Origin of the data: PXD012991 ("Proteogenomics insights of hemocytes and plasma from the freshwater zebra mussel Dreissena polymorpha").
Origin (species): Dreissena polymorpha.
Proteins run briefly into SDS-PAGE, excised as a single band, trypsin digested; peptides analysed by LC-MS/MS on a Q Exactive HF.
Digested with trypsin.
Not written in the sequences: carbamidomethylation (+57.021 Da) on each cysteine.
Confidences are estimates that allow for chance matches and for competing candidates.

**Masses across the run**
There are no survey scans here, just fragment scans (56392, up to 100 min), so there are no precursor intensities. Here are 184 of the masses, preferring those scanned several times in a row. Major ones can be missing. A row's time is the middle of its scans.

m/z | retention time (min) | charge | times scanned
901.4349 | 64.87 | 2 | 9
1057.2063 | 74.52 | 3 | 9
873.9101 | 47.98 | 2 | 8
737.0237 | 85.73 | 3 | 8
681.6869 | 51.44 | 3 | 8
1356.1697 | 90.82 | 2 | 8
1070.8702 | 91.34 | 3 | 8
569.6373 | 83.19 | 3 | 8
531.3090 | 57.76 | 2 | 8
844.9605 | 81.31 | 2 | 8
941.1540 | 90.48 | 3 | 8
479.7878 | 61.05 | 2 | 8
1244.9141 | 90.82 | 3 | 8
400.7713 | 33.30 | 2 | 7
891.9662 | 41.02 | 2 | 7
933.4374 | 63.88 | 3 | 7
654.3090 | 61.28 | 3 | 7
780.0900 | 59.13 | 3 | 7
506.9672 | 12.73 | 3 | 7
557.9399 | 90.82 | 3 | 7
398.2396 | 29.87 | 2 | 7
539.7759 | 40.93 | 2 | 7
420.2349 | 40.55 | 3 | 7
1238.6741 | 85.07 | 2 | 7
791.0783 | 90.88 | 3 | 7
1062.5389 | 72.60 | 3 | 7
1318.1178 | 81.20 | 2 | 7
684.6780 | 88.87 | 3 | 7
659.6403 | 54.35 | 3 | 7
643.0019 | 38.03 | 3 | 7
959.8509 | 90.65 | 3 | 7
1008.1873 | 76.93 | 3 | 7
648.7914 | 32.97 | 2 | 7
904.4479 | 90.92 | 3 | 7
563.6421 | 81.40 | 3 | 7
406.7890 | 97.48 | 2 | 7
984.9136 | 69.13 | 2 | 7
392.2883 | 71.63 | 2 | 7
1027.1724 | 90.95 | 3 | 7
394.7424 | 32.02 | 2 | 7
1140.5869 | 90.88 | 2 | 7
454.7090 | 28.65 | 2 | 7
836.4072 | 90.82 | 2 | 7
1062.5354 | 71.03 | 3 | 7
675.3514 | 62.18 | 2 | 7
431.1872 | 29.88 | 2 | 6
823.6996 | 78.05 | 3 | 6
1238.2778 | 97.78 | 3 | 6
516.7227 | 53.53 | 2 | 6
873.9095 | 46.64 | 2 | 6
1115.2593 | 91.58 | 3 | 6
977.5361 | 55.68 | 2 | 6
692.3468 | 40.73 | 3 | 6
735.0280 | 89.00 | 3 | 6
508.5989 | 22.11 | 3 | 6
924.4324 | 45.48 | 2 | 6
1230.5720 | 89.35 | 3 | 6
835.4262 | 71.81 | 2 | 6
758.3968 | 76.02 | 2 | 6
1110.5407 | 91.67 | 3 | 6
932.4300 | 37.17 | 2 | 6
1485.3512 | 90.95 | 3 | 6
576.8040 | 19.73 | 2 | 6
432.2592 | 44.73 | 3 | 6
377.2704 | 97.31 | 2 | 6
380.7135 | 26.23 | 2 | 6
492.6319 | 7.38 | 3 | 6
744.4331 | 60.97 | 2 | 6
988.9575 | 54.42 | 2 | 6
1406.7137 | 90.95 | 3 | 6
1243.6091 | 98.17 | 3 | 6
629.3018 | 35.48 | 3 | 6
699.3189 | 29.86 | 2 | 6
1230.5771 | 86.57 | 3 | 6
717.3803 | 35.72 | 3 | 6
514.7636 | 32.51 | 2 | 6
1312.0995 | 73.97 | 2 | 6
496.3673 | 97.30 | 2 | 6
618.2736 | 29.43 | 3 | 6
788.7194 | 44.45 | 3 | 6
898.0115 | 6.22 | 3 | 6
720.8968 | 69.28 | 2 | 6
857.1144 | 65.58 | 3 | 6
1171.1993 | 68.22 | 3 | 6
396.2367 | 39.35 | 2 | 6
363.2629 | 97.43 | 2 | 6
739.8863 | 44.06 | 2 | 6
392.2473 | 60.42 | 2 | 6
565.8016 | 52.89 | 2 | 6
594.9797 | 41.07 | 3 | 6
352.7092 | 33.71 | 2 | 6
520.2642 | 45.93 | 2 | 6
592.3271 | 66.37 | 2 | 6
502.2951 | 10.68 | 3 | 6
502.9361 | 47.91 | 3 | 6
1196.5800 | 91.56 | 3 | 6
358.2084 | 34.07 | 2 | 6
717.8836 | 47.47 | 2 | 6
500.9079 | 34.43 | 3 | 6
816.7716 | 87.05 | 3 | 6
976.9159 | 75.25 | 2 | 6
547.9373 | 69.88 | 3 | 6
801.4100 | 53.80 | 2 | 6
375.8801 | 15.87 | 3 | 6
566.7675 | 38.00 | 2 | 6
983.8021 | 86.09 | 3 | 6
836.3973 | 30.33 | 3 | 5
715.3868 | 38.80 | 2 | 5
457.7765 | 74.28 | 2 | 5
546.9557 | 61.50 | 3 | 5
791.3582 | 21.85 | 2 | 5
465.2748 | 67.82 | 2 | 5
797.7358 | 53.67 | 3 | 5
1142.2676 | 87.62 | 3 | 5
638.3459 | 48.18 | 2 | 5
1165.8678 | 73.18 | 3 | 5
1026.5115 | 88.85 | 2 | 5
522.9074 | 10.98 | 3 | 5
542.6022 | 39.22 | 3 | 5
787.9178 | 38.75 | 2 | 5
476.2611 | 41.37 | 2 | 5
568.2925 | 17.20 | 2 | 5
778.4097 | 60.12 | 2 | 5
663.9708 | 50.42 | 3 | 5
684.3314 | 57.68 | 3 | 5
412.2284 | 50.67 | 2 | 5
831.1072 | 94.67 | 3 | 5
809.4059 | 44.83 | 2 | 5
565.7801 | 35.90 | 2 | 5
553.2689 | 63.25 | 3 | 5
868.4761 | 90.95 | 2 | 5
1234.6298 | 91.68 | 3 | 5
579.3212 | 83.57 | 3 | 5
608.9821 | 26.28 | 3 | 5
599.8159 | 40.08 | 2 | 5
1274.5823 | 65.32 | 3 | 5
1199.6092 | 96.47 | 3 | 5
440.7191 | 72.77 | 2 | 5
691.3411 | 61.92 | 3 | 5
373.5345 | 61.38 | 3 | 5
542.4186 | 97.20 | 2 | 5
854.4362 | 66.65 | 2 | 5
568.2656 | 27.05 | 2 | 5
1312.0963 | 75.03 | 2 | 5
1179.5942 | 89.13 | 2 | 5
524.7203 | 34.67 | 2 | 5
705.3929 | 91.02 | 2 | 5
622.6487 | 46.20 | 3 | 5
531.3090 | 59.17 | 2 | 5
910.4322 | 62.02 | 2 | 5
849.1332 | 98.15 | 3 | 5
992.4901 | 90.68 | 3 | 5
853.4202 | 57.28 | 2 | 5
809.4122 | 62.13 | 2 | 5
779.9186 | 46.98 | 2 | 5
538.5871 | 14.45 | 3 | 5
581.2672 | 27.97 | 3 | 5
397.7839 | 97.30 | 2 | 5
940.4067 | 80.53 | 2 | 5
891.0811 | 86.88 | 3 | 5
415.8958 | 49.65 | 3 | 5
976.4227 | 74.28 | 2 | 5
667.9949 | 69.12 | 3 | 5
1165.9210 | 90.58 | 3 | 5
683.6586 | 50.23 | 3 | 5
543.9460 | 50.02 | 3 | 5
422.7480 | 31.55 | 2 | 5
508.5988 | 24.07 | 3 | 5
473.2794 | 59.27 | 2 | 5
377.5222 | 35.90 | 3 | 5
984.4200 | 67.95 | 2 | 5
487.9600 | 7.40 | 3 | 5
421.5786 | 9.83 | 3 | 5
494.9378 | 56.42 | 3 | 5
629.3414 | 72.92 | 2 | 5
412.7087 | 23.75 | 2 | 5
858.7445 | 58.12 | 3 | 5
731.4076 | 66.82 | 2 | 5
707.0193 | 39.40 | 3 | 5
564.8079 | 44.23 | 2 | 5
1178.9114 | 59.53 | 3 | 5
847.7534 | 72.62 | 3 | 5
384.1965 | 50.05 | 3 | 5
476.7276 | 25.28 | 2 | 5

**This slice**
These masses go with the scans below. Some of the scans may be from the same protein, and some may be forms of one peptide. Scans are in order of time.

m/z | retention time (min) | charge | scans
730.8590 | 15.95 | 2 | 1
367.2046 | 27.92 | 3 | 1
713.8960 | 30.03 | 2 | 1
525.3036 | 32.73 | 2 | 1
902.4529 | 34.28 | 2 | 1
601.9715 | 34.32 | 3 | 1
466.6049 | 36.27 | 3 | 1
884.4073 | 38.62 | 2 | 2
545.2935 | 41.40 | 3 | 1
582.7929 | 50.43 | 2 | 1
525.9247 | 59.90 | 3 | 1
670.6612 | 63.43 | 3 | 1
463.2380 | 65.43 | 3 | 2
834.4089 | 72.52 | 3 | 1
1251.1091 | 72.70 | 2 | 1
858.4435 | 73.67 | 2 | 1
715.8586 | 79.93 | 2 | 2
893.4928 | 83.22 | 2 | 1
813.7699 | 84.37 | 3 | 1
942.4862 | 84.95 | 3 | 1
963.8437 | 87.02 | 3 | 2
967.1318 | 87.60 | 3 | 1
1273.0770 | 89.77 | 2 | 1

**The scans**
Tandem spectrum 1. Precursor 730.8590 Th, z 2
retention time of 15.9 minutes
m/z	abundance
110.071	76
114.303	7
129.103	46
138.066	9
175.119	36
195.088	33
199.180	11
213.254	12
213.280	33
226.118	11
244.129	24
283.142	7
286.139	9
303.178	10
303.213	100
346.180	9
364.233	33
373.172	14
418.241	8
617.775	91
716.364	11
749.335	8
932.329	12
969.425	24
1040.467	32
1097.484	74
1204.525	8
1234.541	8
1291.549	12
Best match: IIHGAGYSEDDKR, probability 99%
Annotated peaks:
mz,ion
110.07,H immonium
175.12,y1
195.09,internal HG
199.18,a2
244.13,internal DK
303.21,y2
364.23,b3
418.24,y3
617.78,y11^2+
749.34,y6
969.43,y8
1040.47,y9
1097.48,y10
1234.54,y11

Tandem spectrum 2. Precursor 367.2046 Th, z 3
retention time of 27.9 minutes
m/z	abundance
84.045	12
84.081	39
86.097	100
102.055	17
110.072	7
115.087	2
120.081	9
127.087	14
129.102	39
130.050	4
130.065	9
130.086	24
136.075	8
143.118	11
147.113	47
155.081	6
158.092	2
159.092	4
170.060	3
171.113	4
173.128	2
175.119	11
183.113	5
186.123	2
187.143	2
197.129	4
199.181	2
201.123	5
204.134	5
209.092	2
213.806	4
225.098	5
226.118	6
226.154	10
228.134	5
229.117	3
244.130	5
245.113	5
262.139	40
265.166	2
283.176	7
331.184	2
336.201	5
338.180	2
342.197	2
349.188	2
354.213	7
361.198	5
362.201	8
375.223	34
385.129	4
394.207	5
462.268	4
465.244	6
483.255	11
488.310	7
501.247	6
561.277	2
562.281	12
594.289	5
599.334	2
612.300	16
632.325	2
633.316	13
Best match: GPKAEEILDK, probability 99%
Annotated peaks:
mz,ion
84.05,E-H2O immonium
84.08,K-NH3 immonium
86.10,L/I immonium
102.06,E immonium
127.09,a2
129.10,y1-H2O
130.09,y1-NH3
147.11,y1
155.08,b2
201.12,internal LD-CO
226.15,internal PK
229.12,internal LD
244.13,y2-H2O
245.11,y2-NH3
262.14,y2
265.17,b3-H2O
283.18,b3
336.20,b4-H2O
354.21,b4
361.20,precursor-H2O^3+
375.22,y3
465.24,b5-H2O
483.26,b5
488.31,y4
594.29,b6-H2O
599.33,y5-H2O
612.30,b6

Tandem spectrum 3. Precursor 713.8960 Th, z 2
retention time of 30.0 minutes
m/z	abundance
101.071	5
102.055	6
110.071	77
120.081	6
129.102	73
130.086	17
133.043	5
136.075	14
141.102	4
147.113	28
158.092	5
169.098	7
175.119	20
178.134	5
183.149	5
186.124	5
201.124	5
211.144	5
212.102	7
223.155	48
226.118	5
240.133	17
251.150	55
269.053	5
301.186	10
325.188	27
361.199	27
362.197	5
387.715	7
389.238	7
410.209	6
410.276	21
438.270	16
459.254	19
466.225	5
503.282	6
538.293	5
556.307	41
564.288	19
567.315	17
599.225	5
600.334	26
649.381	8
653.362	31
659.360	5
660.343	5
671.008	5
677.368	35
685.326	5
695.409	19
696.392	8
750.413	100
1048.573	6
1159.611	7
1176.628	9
Best match: HLQGQLPPPPGSAK, probability 99%
Annotated peaks:
mz,ion
101.07,Q immonium
110.07,H immonium
129.10,y1-H2O
130.09,y1-NH3
147.11,y1
183.15,internal LP-CO
201.12,y2-NH3
211.14,internal LP
223.16,a2
251.15,b2
361.20,b3-H2O
362.20,y4
387.72,b7^2+
459.25,y5
538.29,y6-H2O
556.31,y6
564.29,b5
653.36,y7
659.36,b6-H2O
660.34,b6-NH3
677.37,b6
750.41,y8
1048.57,y11
1159.61,y12-NH3
1176.63,y12

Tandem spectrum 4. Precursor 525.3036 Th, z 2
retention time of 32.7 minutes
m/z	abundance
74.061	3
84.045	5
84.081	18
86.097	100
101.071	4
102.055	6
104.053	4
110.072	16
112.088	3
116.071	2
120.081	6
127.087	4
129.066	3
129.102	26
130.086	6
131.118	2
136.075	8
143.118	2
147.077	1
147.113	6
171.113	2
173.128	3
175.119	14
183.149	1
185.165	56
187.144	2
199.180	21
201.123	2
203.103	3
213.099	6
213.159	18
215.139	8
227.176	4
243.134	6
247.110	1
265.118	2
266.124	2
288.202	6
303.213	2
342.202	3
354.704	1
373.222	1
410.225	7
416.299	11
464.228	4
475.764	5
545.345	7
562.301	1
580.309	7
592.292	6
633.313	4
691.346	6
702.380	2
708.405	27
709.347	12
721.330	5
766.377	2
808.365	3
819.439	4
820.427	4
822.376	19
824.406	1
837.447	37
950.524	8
Best match: VLEYELRK, probability 99%
Annotated peaks:
mz,ion
84.05,E-H2O immonium
84.08,K-NH3 immonium
86.10,L/I immonium
102.06,E immonium
112.09,R-NH3 immonium
129.10,y1-H2O
130.09,y1-NH3
136.08,Y immonium
147.11,y1
185.17,a2
213.16,b2
215.14,internal LE-CO
243.13,internal LE
303.21,y2
342.20,b3
354.70,y5^2+
410.23,y6-H2O^2+
416.30,y3
475.76,y7^2+
545.35,y4
562.30,internal YELR
708.41,y5
819.44,y6-H2O
820.43,y6-NH3
837.45,y6
950.52,y7

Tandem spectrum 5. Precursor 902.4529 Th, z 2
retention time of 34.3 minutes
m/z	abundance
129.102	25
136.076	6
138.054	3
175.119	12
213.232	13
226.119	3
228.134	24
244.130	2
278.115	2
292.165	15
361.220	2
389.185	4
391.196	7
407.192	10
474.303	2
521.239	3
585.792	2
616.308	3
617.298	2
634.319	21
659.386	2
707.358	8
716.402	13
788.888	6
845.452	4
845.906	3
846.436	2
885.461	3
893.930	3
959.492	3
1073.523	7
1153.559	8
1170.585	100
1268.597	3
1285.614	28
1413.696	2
Best match: INYKDPNNEGNASLVR, probability 99%
Annotated peaks:
mz,ion
136.08,Y immonium
175.12,y1
228.13,b2
244.13,internal KD
278.12,internal NY
292.17,internal YK
391.20,b3
407.19,internal YKD
474.30,y4
585.79,y11^2+
616.31,b5-H2O
617.30,b5-NH3
634.32,b5
659.39,y6
707.36,y13^2+
716.40,y7
788.89,y14^2+
845.45,y8
845.91,y15^2+
893.93,precursor-NH3^2+
959.49,y9
1073.52,y10
1153.56,y11-NH3
1170.59,y11
1268.60,y12-NH3
1285.61,y12
1413.70,y13

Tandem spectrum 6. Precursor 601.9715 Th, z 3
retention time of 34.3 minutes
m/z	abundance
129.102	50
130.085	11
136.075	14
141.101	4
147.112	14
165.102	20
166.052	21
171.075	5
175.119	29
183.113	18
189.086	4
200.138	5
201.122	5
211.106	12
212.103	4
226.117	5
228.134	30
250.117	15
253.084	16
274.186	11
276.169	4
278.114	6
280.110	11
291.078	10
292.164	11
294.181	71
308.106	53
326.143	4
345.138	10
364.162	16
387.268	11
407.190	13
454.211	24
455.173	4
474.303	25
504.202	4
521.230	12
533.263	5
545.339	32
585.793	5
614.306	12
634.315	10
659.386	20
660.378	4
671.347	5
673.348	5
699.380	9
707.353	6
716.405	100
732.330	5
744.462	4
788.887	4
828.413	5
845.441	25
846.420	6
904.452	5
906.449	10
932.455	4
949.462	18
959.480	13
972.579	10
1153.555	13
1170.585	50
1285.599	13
Same neutral mass as scan 5, in a different charge state and at about the same time. The peaks in common include that scan's y7, y8, y9, y11, y11^2+, y12, y13^2+ and y14^2+.
Best match: INYKDPNNEGNASLVR, probability 99%
Annotated peaks:
mz,ion
136.08,Y immonium
175.12,y1
183.11,internal SL-H2O
200.14,a2
201.12,internal SL
211.11,b2-NH3
212.10,internal PN
228.13,b2
250.12,internal NY-CO
274.19,y2
278.11,internal NY
292.16,internal YK
326.14,internal PNN
387.27,y3
407.19,internal YKD
474.30,y4
521.23,internal NYKD
545.34,y5
585.79,y11^2+
634.32,b5
659.39,y6
699.38,y7-NH3
707.35,y13^2+
716.41,y7
788.89,y14^2+
828.41,y8-NH3
845.44,y8
959.48,y9
1153.56,y11-NH3
1170.59,y11
1285.60,y12

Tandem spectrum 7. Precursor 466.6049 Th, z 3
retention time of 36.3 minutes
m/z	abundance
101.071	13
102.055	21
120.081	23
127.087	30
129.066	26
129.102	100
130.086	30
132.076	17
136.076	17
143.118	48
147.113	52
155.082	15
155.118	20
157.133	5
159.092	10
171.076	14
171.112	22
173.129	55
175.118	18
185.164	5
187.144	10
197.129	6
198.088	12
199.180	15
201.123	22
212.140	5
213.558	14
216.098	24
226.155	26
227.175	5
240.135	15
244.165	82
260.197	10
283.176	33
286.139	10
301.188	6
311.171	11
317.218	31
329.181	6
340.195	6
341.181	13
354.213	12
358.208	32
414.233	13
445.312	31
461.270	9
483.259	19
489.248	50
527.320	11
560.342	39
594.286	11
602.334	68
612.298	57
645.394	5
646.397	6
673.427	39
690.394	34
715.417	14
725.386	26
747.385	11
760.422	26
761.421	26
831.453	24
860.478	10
Compared with scan 2, the neutral mass is about 298.20 Da heavier. Shared peaks include scan 2's b2, b3, b4, b5, b6 and y1. Shifted by that mass: scan 2's y2 to 560.34 (y5 here), y3 to 673.43 (y6 here).
Best match: GPKAEEILDKGLK, probability 99%
Annotated peaks:
mz,ion
102.06,E immonium
127.09,a2
129.10,y1-H2O
130.09,y1-NH3
147.11,y1
155.08,b2
260.20,y2
283.18,b3
311.17,internal KAE-H2O
317.22,y3
329.18,internal KAE
354.21,b4
414.23,internal LDKG
445.31,y4
483.26,b5
560.34,y5
594.29,b6-H2O
612.30,b6
673.43,y6
725.39,b7

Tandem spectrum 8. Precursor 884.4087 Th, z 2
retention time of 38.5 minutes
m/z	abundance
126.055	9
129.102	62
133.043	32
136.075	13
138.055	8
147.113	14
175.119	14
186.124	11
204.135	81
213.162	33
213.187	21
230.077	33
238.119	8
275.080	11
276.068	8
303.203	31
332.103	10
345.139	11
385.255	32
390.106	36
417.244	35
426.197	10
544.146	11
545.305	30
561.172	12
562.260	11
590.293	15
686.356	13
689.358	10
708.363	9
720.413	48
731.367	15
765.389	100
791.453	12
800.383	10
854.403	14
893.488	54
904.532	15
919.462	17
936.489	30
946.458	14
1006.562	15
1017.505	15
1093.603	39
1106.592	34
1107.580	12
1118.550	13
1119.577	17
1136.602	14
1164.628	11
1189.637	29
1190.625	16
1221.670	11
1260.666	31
Best match: no reliable match

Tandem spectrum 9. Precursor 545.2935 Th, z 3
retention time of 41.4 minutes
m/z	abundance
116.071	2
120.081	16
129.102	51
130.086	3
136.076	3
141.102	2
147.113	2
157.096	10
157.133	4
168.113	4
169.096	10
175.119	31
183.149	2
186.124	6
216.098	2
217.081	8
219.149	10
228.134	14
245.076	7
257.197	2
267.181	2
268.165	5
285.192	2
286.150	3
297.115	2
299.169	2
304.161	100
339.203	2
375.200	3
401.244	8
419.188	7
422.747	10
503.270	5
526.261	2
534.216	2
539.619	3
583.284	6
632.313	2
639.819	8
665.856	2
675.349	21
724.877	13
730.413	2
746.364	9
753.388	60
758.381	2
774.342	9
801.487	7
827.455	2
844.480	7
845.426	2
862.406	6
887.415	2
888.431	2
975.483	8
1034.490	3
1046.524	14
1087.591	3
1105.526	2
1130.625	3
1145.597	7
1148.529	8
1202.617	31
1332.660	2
Best match: KGVAINFITRDDER, probability 99%
Annotated peaks:
mz,ion
120.08,F immonium
129.10,internal GV-CO
157.10,internal GV
168.11,b2-H2O
169.10,b2-NH3
175.12,y1
186.12,b2
217.08,internal DE-CO
228.13,internal IN
245.08,internal DE
257.20,a3
267.18,b3-H2O
268.17,b3-NH3
285.19,b3
286.15,y2-H2O
299.17,internal AIN
304.16,y2
339.20,b4-NH3
375.20,internal INF
419.19,y3
526.26,y8^2+
534.22,y4
539.62,precursor-NH3^3+
583.28,y9^2+
639.82,y10^2+
665.86,b12^2+
675.35,y11^2+
724.88,y12^2+
753.39,y13^2+
774.34,y6-NH3
887.42,y7-NH3
1034.49,y8-NH3
1148.53,y9-NH3
1332.66,y11-NH3

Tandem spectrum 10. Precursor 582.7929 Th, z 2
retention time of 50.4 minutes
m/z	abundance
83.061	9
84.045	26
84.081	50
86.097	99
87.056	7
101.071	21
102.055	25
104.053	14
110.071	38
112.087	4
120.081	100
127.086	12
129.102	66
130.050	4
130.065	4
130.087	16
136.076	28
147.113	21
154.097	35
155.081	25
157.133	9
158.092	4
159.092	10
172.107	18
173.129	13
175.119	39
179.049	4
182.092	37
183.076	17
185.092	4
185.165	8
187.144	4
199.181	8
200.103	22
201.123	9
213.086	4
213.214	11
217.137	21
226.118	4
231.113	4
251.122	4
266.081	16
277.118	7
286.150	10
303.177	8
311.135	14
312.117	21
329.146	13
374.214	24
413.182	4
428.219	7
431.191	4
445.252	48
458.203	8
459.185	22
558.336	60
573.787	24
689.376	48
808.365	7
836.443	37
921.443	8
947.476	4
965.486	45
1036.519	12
Best match: QAEFMLAAQR, probability 99%
Annotated peaks:
mz,ion
84.05,E-H2O immonium
86.10,L/I immonium
101.07,a1
102.06,E immonium
104.05,M immonium
112.09,R-NH3 immonium
120.08,F immonium
158.09,y1-NH3
172.11,a2
175.12,y1
182.09,b2-H2O
183.08,b2-NH3
200.10,b2
277.12,internal EF
286.15,y2-NH3
303.18,y2
311.14,b3-H2O
312.12,b3-NH3
329.15,b3
374.21,y3
445.25,y4
458.20,b4-H2O
459.19,b4-NH3
558.34,y5
573.79,precursor-H2O^2+
689.38,y6
836.44,y7
947.48,y8-H2O
965.49,y8
1036.52,y9

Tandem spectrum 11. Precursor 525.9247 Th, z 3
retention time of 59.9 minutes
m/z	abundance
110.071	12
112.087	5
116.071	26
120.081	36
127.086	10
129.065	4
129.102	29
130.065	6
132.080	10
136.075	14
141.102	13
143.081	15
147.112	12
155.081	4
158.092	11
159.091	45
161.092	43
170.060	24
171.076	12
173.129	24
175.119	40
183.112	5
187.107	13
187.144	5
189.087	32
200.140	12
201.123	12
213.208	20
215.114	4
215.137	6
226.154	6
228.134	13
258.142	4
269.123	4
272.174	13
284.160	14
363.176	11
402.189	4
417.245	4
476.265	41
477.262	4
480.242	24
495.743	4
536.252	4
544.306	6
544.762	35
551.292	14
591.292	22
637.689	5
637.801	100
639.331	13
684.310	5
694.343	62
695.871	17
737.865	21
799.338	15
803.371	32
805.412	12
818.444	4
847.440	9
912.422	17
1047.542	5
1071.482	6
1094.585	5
Best match: TSLWERPDDLMGR, probability 99%
Annotated peaks:
mz,ion
112.09,R-NH3 immonium
158.09,y1-NH3
159.09,W immonium
161.09,a2
171.08,b2-H2O
173.13,internal SL-CO
175.12,y1
183.11,internal SL-H2O
189.09,b2
201.12,internal SL
215.11,y2-NH3
284.16,b3-H2O
402.19,y7^2+
476.27,y4
480.24,y8^2+
536.25,y9-NH3^2+
544.76,y9^2+
591.29,y5
637.80,y10^2+
694.34,y11^2+
737.87,y12^2+
803.37,y7
1071.48,y9-NH3

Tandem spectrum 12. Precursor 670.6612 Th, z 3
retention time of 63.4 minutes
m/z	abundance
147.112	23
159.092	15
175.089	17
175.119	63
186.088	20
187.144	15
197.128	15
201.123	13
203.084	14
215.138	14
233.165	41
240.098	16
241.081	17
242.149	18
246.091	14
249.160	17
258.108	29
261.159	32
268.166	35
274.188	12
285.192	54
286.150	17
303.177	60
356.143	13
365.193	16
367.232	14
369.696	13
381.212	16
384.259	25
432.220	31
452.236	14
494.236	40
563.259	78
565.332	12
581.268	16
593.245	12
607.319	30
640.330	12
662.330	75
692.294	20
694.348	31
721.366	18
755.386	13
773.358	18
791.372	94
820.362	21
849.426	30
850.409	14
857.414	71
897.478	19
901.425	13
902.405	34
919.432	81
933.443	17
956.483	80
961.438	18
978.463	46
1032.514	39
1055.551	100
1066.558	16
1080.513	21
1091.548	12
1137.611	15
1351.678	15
Best match: LNHELNQELQEVMEQR, probability 99%
Annotated peaks:
mz,ion
175.12,y1
240.10,internal QE-H2O
242.15,internal LQ
258.11,internal QE
286.15,y2-NH3
303.18,y2
365.19,b3
432.22,y3
494.24,b4
563.26,y4
607.32,b5
662.33,y5
721.37,b6
773.36,y6-H2O
791.37,y6
849.43,b7
901.43,y7-H2O
902.41,y7-NH3
919.43,y7
961.44,b8-NH3
978.46,b8
1032.51,y8
1091.55,b9

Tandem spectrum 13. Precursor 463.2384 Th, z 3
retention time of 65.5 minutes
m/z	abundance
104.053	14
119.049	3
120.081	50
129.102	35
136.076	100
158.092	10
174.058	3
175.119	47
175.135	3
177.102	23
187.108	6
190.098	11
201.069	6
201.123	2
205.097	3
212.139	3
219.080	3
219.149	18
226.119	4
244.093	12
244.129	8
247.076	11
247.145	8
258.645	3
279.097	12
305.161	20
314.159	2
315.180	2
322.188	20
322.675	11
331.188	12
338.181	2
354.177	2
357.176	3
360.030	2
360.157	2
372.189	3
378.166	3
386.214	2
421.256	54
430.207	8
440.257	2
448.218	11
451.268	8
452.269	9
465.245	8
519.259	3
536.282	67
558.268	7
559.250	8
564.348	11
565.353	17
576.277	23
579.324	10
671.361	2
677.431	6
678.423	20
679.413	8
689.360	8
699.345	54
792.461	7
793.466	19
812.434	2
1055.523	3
Best match: GFKDQIYDVFR, probability 99%
Annotated peaks:
mz,ion
120.08,F immonium
136.08,Y immonium
158.09,y1-NH3
175.12,y1
177.10,a2
205.10,b2
219.15,internal VF-CO
244.09,internal DQ
244.13,internal KD
247.15,internal VF
279.10,internal YD
305.16,y2-NH3
315.18,b3-H2O
322.19,y2
357.18,internal DQI
372.19,internal KDQ
378.17,internal YDV
421.26,y3
430.21,b4-H2O
448.22,b4
519.26,y4-NH3
536.28,y4
558.27,b5-H2O
559.25,b5-NH3
576.28,b5
689.36,b6
699.35,y5
812.43,y6
1055.52,y8
Probable co-eluting peptide: MDILLYR [z=2] - b2 247.08, y2 338.18, b3 360.16, y3 451.27, y4 564.35, y5 677.43, y6 792.46

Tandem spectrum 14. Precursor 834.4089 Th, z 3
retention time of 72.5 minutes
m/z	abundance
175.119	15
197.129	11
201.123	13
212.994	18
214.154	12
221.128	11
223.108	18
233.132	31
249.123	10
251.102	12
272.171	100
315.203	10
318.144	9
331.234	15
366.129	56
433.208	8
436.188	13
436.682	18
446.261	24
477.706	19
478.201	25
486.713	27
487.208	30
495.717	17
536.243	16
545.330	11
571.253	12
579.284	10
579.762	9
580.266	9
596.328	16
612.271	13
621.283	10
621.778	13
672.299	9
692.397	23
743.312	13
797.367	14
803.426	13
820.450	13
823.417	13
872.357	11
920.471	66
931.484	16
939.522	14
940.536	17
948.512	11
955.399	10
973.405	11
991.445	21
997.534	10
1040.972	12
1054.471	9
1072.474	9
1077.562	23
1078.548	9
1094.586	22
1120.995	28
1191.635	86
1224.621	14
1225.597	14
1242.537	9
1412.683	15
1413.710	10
Best match: QIDHEHETVSTFEQQFVDAIK, probability 90%
Annotated peaks:
mz,ion
214.15,a2
331.23,y3
433.21,internal FVDA
436.19,b7-H2O^2+
436.68,b7-NH3^2+
446.26,y4
486.71,b8-H2O^2+
487.21,b8-NH3^2+
495.72,b8^2+
536.24,b9-H2O^2+
545.33,y5
579.76,b10-H2O^2+
580.27,b10-H2O^2+ isotope
692.40,y6
743.31,b6-NH3
803.43,y7-NH3
820.45,y7
872.36,b7-NH3
931.48,y8-NH3
948.51,y8
973.41,b8-NH3
1072.47,b9-NH3
1077.56,y9
1224.62,y10

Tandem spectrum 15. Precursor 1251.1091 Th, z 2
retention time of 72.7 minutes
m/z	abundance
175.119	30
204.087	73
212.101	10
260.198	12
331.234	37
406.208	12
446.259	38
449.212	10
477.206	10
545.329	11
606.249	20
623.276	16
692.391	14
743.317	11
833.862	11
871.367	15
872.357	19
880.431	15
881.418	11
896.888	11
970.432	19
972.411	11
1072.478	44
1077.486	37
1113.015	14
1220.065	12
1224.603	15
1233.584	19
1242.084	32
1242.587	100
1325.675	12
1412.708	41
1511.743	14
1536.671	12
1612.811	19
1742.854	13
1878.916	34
The same neutral mass as scan 14, in a different charge state and at about the same time. The peaks in common include scan 14's y3, y4, y5, y6 and y10.
Best match: QIDHEHETVSTFEQQFVDAIK, probability 90%
Annotated peaks:
mz,ion
260.20,y2
331.23,y3
446.26,y4
477.21,b4-NH3
545.33,y5
606.25,b5-NH3
623.28,b5
692.39,y6
743.32,b6-NH3
871.37,b7-H2O
872.36,b7-NH3
896.89,b15-NH3^2+
970.43,b16-NH3^2+
972.41,b8-H2O
1072.48,b9-NH3
1077.49,b18-NH3^2+
1113.02,b19-NH3^2+
1224.60,y10
1242.08,precursor-H2O^2+
1242.59,precursor-NH3^2+
1325.68,y11
1412.71,y12
1536.67,b13-NH3
1612.81,y14
1878.92,y16

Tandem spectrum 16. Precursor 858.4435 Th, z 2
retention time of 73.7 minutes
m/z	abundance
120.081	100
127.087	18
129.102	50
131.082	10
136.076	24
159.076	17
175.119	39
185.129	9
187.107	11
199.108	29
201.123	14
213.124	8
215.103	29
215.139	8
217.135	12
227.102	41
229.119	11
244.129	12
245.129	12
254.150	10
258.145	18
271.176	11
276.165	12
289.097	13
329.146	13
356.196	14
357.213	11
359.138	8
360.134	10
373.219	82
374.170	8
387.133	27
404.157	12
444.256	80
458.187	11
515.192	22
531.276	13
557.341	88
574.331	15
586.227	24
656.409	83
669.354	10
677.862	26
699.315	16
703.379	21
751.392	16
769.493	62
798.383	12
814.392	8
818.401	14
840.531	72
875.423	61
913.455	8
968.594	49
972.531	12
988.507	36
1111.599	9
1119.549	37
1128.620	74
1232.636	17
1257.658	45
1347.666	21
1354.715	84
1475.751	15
Best match: VDFPECQALVLAPTR, probability 99%
Annotated peaks:
mz,ion
120.08,F immonium
175.12,y1
185.13,internal AL
187.11,a2
199.11,internal PT
215.10,b2
217.14,internal FP-CO
227.10,internal PE
245.13,internal FP
276.17,y2
289.10,internal CQ
356.20,y3-NH3
360.13,internal CQA
373.22,y3
374.17,internal FPE
387.13,internal PEC
444.26,y4
515.19,internal PECQ
557.34,y5
586.23,internal PECQA
656.41,y6
669.35,y12-NH3^2+
677.86,y12^2+
699.32,internal PECQAL
751.39,y13^2+
769.49,y7
840.53,y8
968.59,y9
1111.60,y10-NH3
1128.62,y10
1257.66,y11
1354.72,y12

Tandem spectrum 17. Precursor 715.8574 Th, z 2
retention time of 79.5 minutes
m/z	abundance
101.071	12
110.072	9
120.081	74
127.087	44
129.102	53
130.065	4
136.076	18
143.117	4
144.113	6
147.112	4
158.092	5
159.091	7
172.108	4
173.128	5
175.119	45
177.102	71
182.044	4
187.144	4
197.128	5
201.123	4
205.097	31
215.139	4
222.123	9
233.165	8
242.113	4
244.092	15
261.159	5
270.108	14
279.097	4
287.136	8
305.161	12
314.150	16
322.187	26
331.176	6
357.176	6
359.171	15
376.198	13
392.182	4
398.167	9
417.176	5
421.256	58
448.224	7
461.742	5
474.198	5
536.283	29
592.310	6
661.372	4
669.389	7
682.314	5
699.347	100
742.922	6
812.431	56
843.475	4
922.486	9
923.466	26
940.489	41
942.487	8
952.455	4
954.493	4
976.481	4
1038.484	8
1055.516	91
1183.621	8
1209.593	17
Against scan 13, this peptide measures about 43.01 Da heavier. The peaks in common include scan 13's b2, y1, y2, y3, y4, y5, y6 and y8.
Best match: GFK(carb)DQIYDVFR, probability 80%; (carb)-GFKDQIYDVFR, probability 10%
The fragments leave the site open.
Annotated peaks (top candidate):
mz,ion
101.07,Q immonium
120.08,F immonium
136.08,Y immonium
158.09,y1-NH3
175.12,y1
177.10,a2
205.10,b2
244.09,internal DQ
279.10,internal YD
287.14,internal K(carb)D
305.16,y2-NH3
322.19,y2
357.18,internal DQI
359.17,b3-NH3
376.20,b3
392.18,internal IYD
421.26,y3
448.22,b7^2+
461.74,y7-H2O^2+
474.20,b4-NH3
536.28,y4
682.31,y5-NH3
699.35,y5
812.43,y6
922.49,y7-H2O
923.47,y7-NH3
940.49,y7
1038.48,y8-NH3
1055.52,y8
1209.59,y9-NH3

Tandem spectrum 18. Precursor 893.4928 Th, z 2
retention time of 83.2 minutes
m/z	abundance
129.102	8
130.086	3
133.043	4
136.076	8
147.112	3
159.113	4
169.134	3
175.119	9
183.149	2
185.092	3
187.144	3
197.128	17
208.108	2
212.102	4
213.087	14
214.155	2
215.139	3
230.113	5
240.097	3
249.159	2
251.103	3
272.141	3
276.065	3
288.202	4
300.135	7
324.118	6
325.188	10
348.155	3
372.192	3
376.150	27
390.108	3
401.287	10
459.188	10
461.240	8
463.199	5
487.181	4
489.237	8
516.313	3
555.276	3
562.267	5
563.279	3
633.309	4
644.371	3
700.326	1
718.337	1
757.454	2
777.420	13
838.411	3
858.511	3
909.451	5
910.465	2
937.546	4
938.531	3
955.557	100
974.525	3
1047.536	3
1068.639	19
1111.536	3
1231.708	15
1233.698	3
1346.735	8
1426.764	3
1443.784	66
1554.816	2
Best match: ITQPDYLPTLQDILR, probability 99%
Annotated peaks:
mz,ion
136.08,Y immonium
175.12,y1
185.09,internal PD-CO
187.14,a2
197.13,b2-H2O
212.10,internal TQ-H2O
213.09,internal PD
215.14,b2
230.11,internal TQ
288.20,y2
325.19,b3-H2O
376.15,internal PDY
401.29,y3
489.24,internal PDYL
516.31,y4
555.28,b5
644.37,y5
700.33,b6-H2O
718.34,b6
757.45,y6
777.42,y13-H2O^2+
858.51,y7
910.47,b8-H2O
937.55,y8-H2O
938.53,y8-NH3
955.56,y8
1068.64,y9
1231.71,y10
1346.74,y11
1426.76,y12-NH3
1443.78,y12
1554.82,y13-NH3

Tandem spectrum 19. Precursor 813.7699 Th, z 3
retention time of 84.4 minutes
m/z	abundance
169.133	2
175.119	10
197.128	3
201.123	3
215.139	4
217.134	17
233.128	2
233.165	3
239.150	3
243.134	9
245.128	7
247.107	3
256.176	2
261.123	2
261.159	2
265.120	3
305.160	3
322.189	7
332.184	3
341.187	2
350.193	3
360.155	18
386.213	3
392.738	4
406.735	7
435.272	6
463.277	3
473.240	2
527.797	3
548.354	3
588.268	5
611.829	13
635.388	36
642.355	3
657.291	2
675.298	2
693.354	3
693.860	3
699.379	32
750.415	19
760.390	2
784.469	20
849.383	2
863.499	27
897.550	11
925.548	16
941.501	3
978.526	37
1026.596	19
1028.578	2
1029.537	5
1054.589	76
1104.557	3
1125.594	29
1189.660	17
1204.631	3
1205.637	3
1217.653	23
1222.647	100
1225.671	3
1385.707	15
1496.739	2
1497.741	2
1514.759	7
Best match: VRSPTTGIIEYPFDLDSIIFR, probability 99%
Annotated peaks:
mz,ion
175.12,y1
201.12,internal SI
215.14,internal IE-CO
217.13,internal PF-CO
233.13,internal YP-CO
233.17,internal IF-CO
239.15,b2-NH3
243.13,internal IE
245.13,internal PF
256.18,b2
261.12,internal YP
261.16,internal IF
305.16,y2-NH3
322.19,y2
341.19,b7-H2O^2+
350.19,b7^2+
360.16,internal PFD
406.74,b8^2+
435.27,y3
463.28,b9^2+
473.24,internal PFDL
527.80,b10^2+
548.35,y4
588.27,internal PFDLD
611.83,y10^2+
635.39,y5
642.36,b6
675.30,internal PFDLDS
693.35,y11^2+
693.86,y11^2+ isotope
699.38,b7
750.42,y6
863.50,y7
897.55,a9
925.55,b9
978.53,y8
1026.60,a10
1054.59,b10
1125.59,y9
1189.66,a11
1204.63,y10-H2O
1205.64,y10-H2O isotope
1217.65,b11
1222.65,y10
1385.71,y11
1496.74,y12-H2O
1497.74,y12-H2O isotope
1514.76,y12

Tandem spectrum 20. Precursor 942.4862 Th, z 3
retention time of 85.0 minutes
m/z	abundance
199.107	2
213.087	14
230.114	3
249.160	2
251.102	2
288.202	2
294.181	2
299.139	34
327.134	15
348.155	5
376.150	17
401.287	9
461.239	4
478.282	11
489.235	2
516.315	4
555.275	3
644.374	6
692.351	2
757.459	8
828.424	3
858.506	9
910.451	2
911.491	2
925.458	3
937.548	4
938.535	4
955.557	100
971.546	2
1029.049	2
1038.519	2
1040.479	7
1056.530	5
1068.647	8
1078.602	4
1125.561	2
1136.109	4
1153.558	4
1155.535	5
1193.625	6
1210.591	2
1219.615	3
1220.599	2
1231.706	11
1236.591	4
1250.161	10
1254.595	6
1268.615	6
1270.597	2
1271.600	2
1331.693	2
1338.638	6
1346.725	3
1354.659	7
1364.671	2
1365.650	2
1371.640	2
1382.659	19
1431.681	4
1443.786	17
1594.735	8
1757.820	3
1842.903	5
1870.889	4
Compared with scan 18, the neutral mass is about 1039.47 Da heavier. The peaks in common include scan 18's y5, y6, y7, y8, y9, y10, y11 and y12. Shifted by that mass: scan 18's b2 to 1254.60 (b10 here), b5 to 1594.74 (b13 here), b6 to 1757.82 (b14 here).
Best match: YYLDDVDRITQPDYLPTLQDILR, probability 99%
Annotated peaks:
mz,ion
199.11,internal PT
213.09,internal PD
230.11,internal TQ
288.20,y2
299.14,a2
327.13,b2
376.15,internal PDY
401.29,y3
478.28,y8^2+
489.24,internal PDYL
516.32,y4
555.28,internal PTLQD
644.37,y5
757.46,y6
828.42,y14-NH3^2+
858.51,y7
937.55,y8-H2O
938.54,y8-NH3
955.56,y8
971.55,y16^2+
1029.05,y17^2+
1040.48,b8
1068.65,y9
1078.60,y18^2+
1125.56,a9
1136.11,y19^2+
1153.56,b9
1193.63,y20^2+
1231.71,y10
1236.59,b10-H2O
1250.16,y21^2+
1254.60,b10
1331.69,y22^2+
1346.73,y11
1354.66,a11
1364.67,b11-H2O
1365.65,b11-NH3
1382.66,b11
1443.79,y12
1594.74,b13
1757.82,b14
1842.90,a15
1870.89,b15

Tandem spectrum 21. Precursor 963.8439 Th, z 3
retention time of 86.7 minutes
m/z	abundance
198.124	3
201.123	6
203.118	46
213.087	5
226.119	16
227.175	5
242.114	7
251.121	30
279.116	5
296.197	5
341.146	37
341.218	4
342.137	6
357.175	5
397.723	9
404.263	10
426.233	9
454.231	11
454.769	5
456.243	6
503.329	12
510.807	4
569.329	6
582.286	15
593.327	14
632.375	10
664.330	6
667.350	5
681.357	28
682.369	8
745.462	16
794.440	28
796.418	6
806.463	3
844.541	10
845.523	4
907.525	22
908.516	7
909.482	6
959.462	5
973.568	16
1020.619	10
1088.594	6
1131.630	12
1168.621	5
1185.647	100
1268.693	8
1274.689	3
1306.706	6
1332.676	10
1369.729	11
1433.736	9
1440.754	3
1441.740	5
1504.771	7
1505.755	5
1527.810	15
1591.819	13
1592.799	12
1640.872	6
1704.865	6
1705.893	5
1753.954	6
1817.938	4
Best match: FMPQDIQVILLSATM(ox)PDEVLEVTKR, probability 99%
Annotated peaks:
mz,ion
198.12,internal PQ-CO
201.12,internal LS
213.09,internal PD
226.12,internal PQ
227.18,internal IL
251.12,a2
279.12,b2
341.15,internal PQD
341.22,internal IQV
357.18,internal QDI
404.26,y3
454.23,internal PQDI
456.24,internal DIQV
503.33,y4
582.29,internal PQDIQ
593.33,y10^2+
632.38,y5
681.36,internal PQDIQV
745.46,y6
796.42,y14^2+
844.54,y7
909.48,y16^2+
959.46,b8
973.57,y8
1088.59,y9
1168.62,b10-NH3
1185.65,b10
1268.69,y11-CH4SO
1332.68,y11
1369.73,y12-CH4SO
1433.74,y12
1504.77,y13
1527.81,y14-CH4SO
1591.82,y14
1640.87,b15-CH4SO
1704.87,b15
1817.94,y16

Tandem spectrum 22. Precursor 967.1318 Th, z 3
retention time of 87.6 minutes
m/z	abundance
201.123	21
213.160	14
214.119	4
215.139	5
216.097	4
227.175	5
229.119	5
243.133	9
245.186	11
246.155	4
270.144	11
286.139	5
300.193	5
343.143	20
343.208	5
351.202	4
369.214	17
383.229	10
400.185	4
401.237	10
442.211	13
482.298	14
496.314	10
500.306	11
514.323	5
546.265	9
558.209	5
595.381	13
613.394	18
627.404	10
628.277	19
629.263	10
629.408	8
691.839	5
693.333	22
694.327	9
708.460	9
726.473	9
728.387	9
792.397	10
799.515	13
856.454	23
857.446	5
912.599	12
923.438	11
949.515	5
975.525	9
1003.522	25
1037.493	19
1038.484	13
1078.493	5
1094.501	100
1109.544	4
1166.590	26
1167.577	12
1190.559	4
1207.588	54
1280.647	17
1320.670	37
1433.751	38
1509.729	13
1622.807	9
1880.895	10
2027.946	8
Best match: TLRDIEQFYNTQIEEM(ox)PMNVADLI, probability 80%; TLRDIEQFYNTQIEEMPM(ox)NVADLI, probability 10%
The fragments leave the site open.
Annotated peaks (top candidate):
mz,ion
215.14,b2
227.18,y2-H2O
245.19,y2
728.39,b6
856.45,b7
975.53,a8
1003.52,b8
1166.59,b9
1280.65,b10
1509.73,b12
1622.81,b13
1880.90,b15
2027.95,b16
Probable co-eluting peptide: VISSILLLGNMVFQQDR [z=2] - b2 213.16, b3 300.19, b5 500.31, y4 546.27, b6 613.39, y5 693.33, b7 726.47, y6 792.40, y7 923.44, y9 1094.50, y10 1207.59, y11 1320.67, y12 1433.75

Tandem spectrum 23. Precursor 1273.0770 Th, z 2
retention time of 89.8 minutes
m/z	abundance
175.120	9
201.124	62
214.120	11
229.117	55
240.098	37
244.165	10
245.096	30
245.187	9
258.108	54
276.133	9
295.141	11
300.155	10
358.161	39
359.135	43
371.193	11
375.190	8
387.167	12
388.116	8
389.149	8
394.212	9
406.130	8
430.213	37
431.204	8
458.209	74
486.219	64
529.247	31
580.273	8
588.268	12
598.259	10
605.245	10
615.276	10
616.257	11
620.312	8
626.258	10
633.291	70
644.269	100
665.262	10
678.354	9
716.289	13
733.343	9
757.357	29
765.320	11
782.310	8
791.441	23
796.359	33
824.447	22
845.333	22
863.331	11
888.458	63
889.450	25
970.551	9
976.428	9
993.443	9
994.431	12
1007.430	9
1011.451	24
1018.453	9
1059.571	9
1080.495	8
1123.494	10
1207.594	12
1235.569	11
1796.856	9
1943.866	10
Best match: DIEQFYNTQIEEM(ox)PM(ox)NVADLI, probability 90%
Annotated peaks:
mz,ion
201.12,a2
229.12,b2
245.19,y2
300.16,internal ADL
358.16,b3
371.19,internal IEQ
406.13,internal EEM(ox)
458.21,internal PM(ox)NV
486.22,b4
529.25,internal PM(ox)NVA
615.28,b5-H2O
616.26,b5-NH3
633.29,b5
796.36,b6
888.46,y8
993.44,b8-H2O
994.43,b8-NH3
1011.45,b8
1018.45,y9-NH3
1235.57,b10-NH3

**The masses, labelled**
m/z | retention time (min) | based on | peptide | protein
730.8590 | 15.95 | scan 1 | IIHGAGYSEDDKR | Guanine nucleotide-binding protein subunit alpha (A0A9D4LWJ1)
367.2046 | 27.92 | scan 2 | GPKAEEILDK | Large ribosomal subunit protein uL5 (A0A9D3Z382)
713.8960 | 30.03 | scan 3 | HLQGQLPPPPGSAK | RalBP1-associated Eps domain-containing protein 1 (A0A9D4CF77)
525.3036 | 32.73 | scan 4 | VLEYELRK | Large ribosomal subunit protein uL5 (A0A9D3Z382)
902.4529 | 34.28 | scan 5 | INYKDPNNEGNASLVR | Guanine nucleotide-binding protein subunit alpha (A0A9D4LWJ1)
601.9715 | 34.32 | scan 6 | INYKDPNNEGNASLVR | Guanine nucleotide-binding protein subunit alpha (A0A9D4LWJ1)
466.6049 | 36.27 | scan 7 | GPKAEEILDKGLK | Large ribosomal subunit protein uL5 (A0A9D3Z382)
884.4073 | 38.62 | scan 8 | unknown | -
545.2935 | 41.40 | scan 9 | KGVAINFITRDDER | RNA helicase (A0A9D4G8B3)
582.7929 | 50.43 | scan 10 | QAEFMLAAQR | RalBP1-associated Eps domain-containing protein 1 (A0A9D4CF77)
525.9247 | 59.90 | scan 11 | TSLWERPDDLMGR | Transcription elongation regulator 1 (A0A9D4F001)
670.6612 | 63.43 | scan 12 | LNHELNQELQEVMEQR | RalBP1-associated Eps domain-containing protein 1 (A0A9D4CF77)
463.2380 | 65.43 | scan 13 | GFKDQIYDVFR | RNA helicase (A0A9D4G8B3)
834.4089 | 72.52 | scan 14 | QIDHEHETVSTFEQQFVDAIK | Guanine nucleotide-binding protein subunit alpha (A0A9D4LWJ1)
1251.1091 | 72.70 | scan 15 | QIDHEHETVSTFEQQFVDAIK | Guanine nucleotide-binding protein subunit alpha (A0A9D4LWJ1)
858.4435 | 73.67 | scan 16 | VDFPECQALVLAPTR | RNA helicase (A0A9D4G8B3)
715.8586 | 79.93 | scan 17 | GFK(carb)DQIYDVFR (site uncertain) | RNA helicase (A0A9D4G8B3)
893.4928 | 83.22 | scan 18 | ITQPDYLPTLQDILR | Guanine nucleotide-binding protein subunit alpha (A0A9D4LWJ1)
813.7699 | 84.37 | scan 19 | VRSPTTGIIEYPFDLDSIIFR | Guanine nucleotide-binding protein subunit alpha (A0A9D4LWJ1)
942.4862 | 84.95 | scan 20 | YYLDDVDRITQPDYLPTLQDILR | Guanine nucleotide-binding protein subunit alpha (A0A9D4LWJ1)
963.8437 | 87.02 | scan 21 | FMPQDIQVILLSATM(ox)PDEVLEVTKR | RNA helicase (A0A9D4G8B3)
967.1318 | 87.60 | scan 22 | TLRDIEQFYNTQIEEM(ox)PMNVADLI (site uncertain) | RNA helicase (A0A9D4G8B3)
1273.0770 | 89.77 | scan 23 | DIEQFYNTQIEEM(ox)PM(ox)NVADLI | RNA helicase (A0A9D4G8B3)

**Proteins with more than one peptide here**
- Scans 1, 5, 6, 14, 15, 18, 19 and 20: 6 peptides of Guanine nucleotide-binding protein subunit alpha (DPMN_029483, A0A9D4LWJ1). These scans cover residues 55-67, 93-129 and 155-198 of its 355 residues.
- Scans 2, 4 and 7: 3 peptides of Large ribosomal subunit protein uL5 (DPMN_069290, A0A9D3Z382). These scans cover residues 23-43 of its 125 residues.
- Scans 3, 10 and 12: 3 peptides of RalBP1-associated Eps domain-containing protein 1 (DPMN_049939, A0A9D4CF77). These scans cover residues 121-134, 678-687 and 713-728 of its 743 residues.
- Scans 9, 13, 16, 17, 21, 22 and 23: 6 peptides of RNA helicase (DPMN_140832, A0A9D4G8B3). These scans cover residues 99-113, 194-229 and 372-409 of its 409 residues.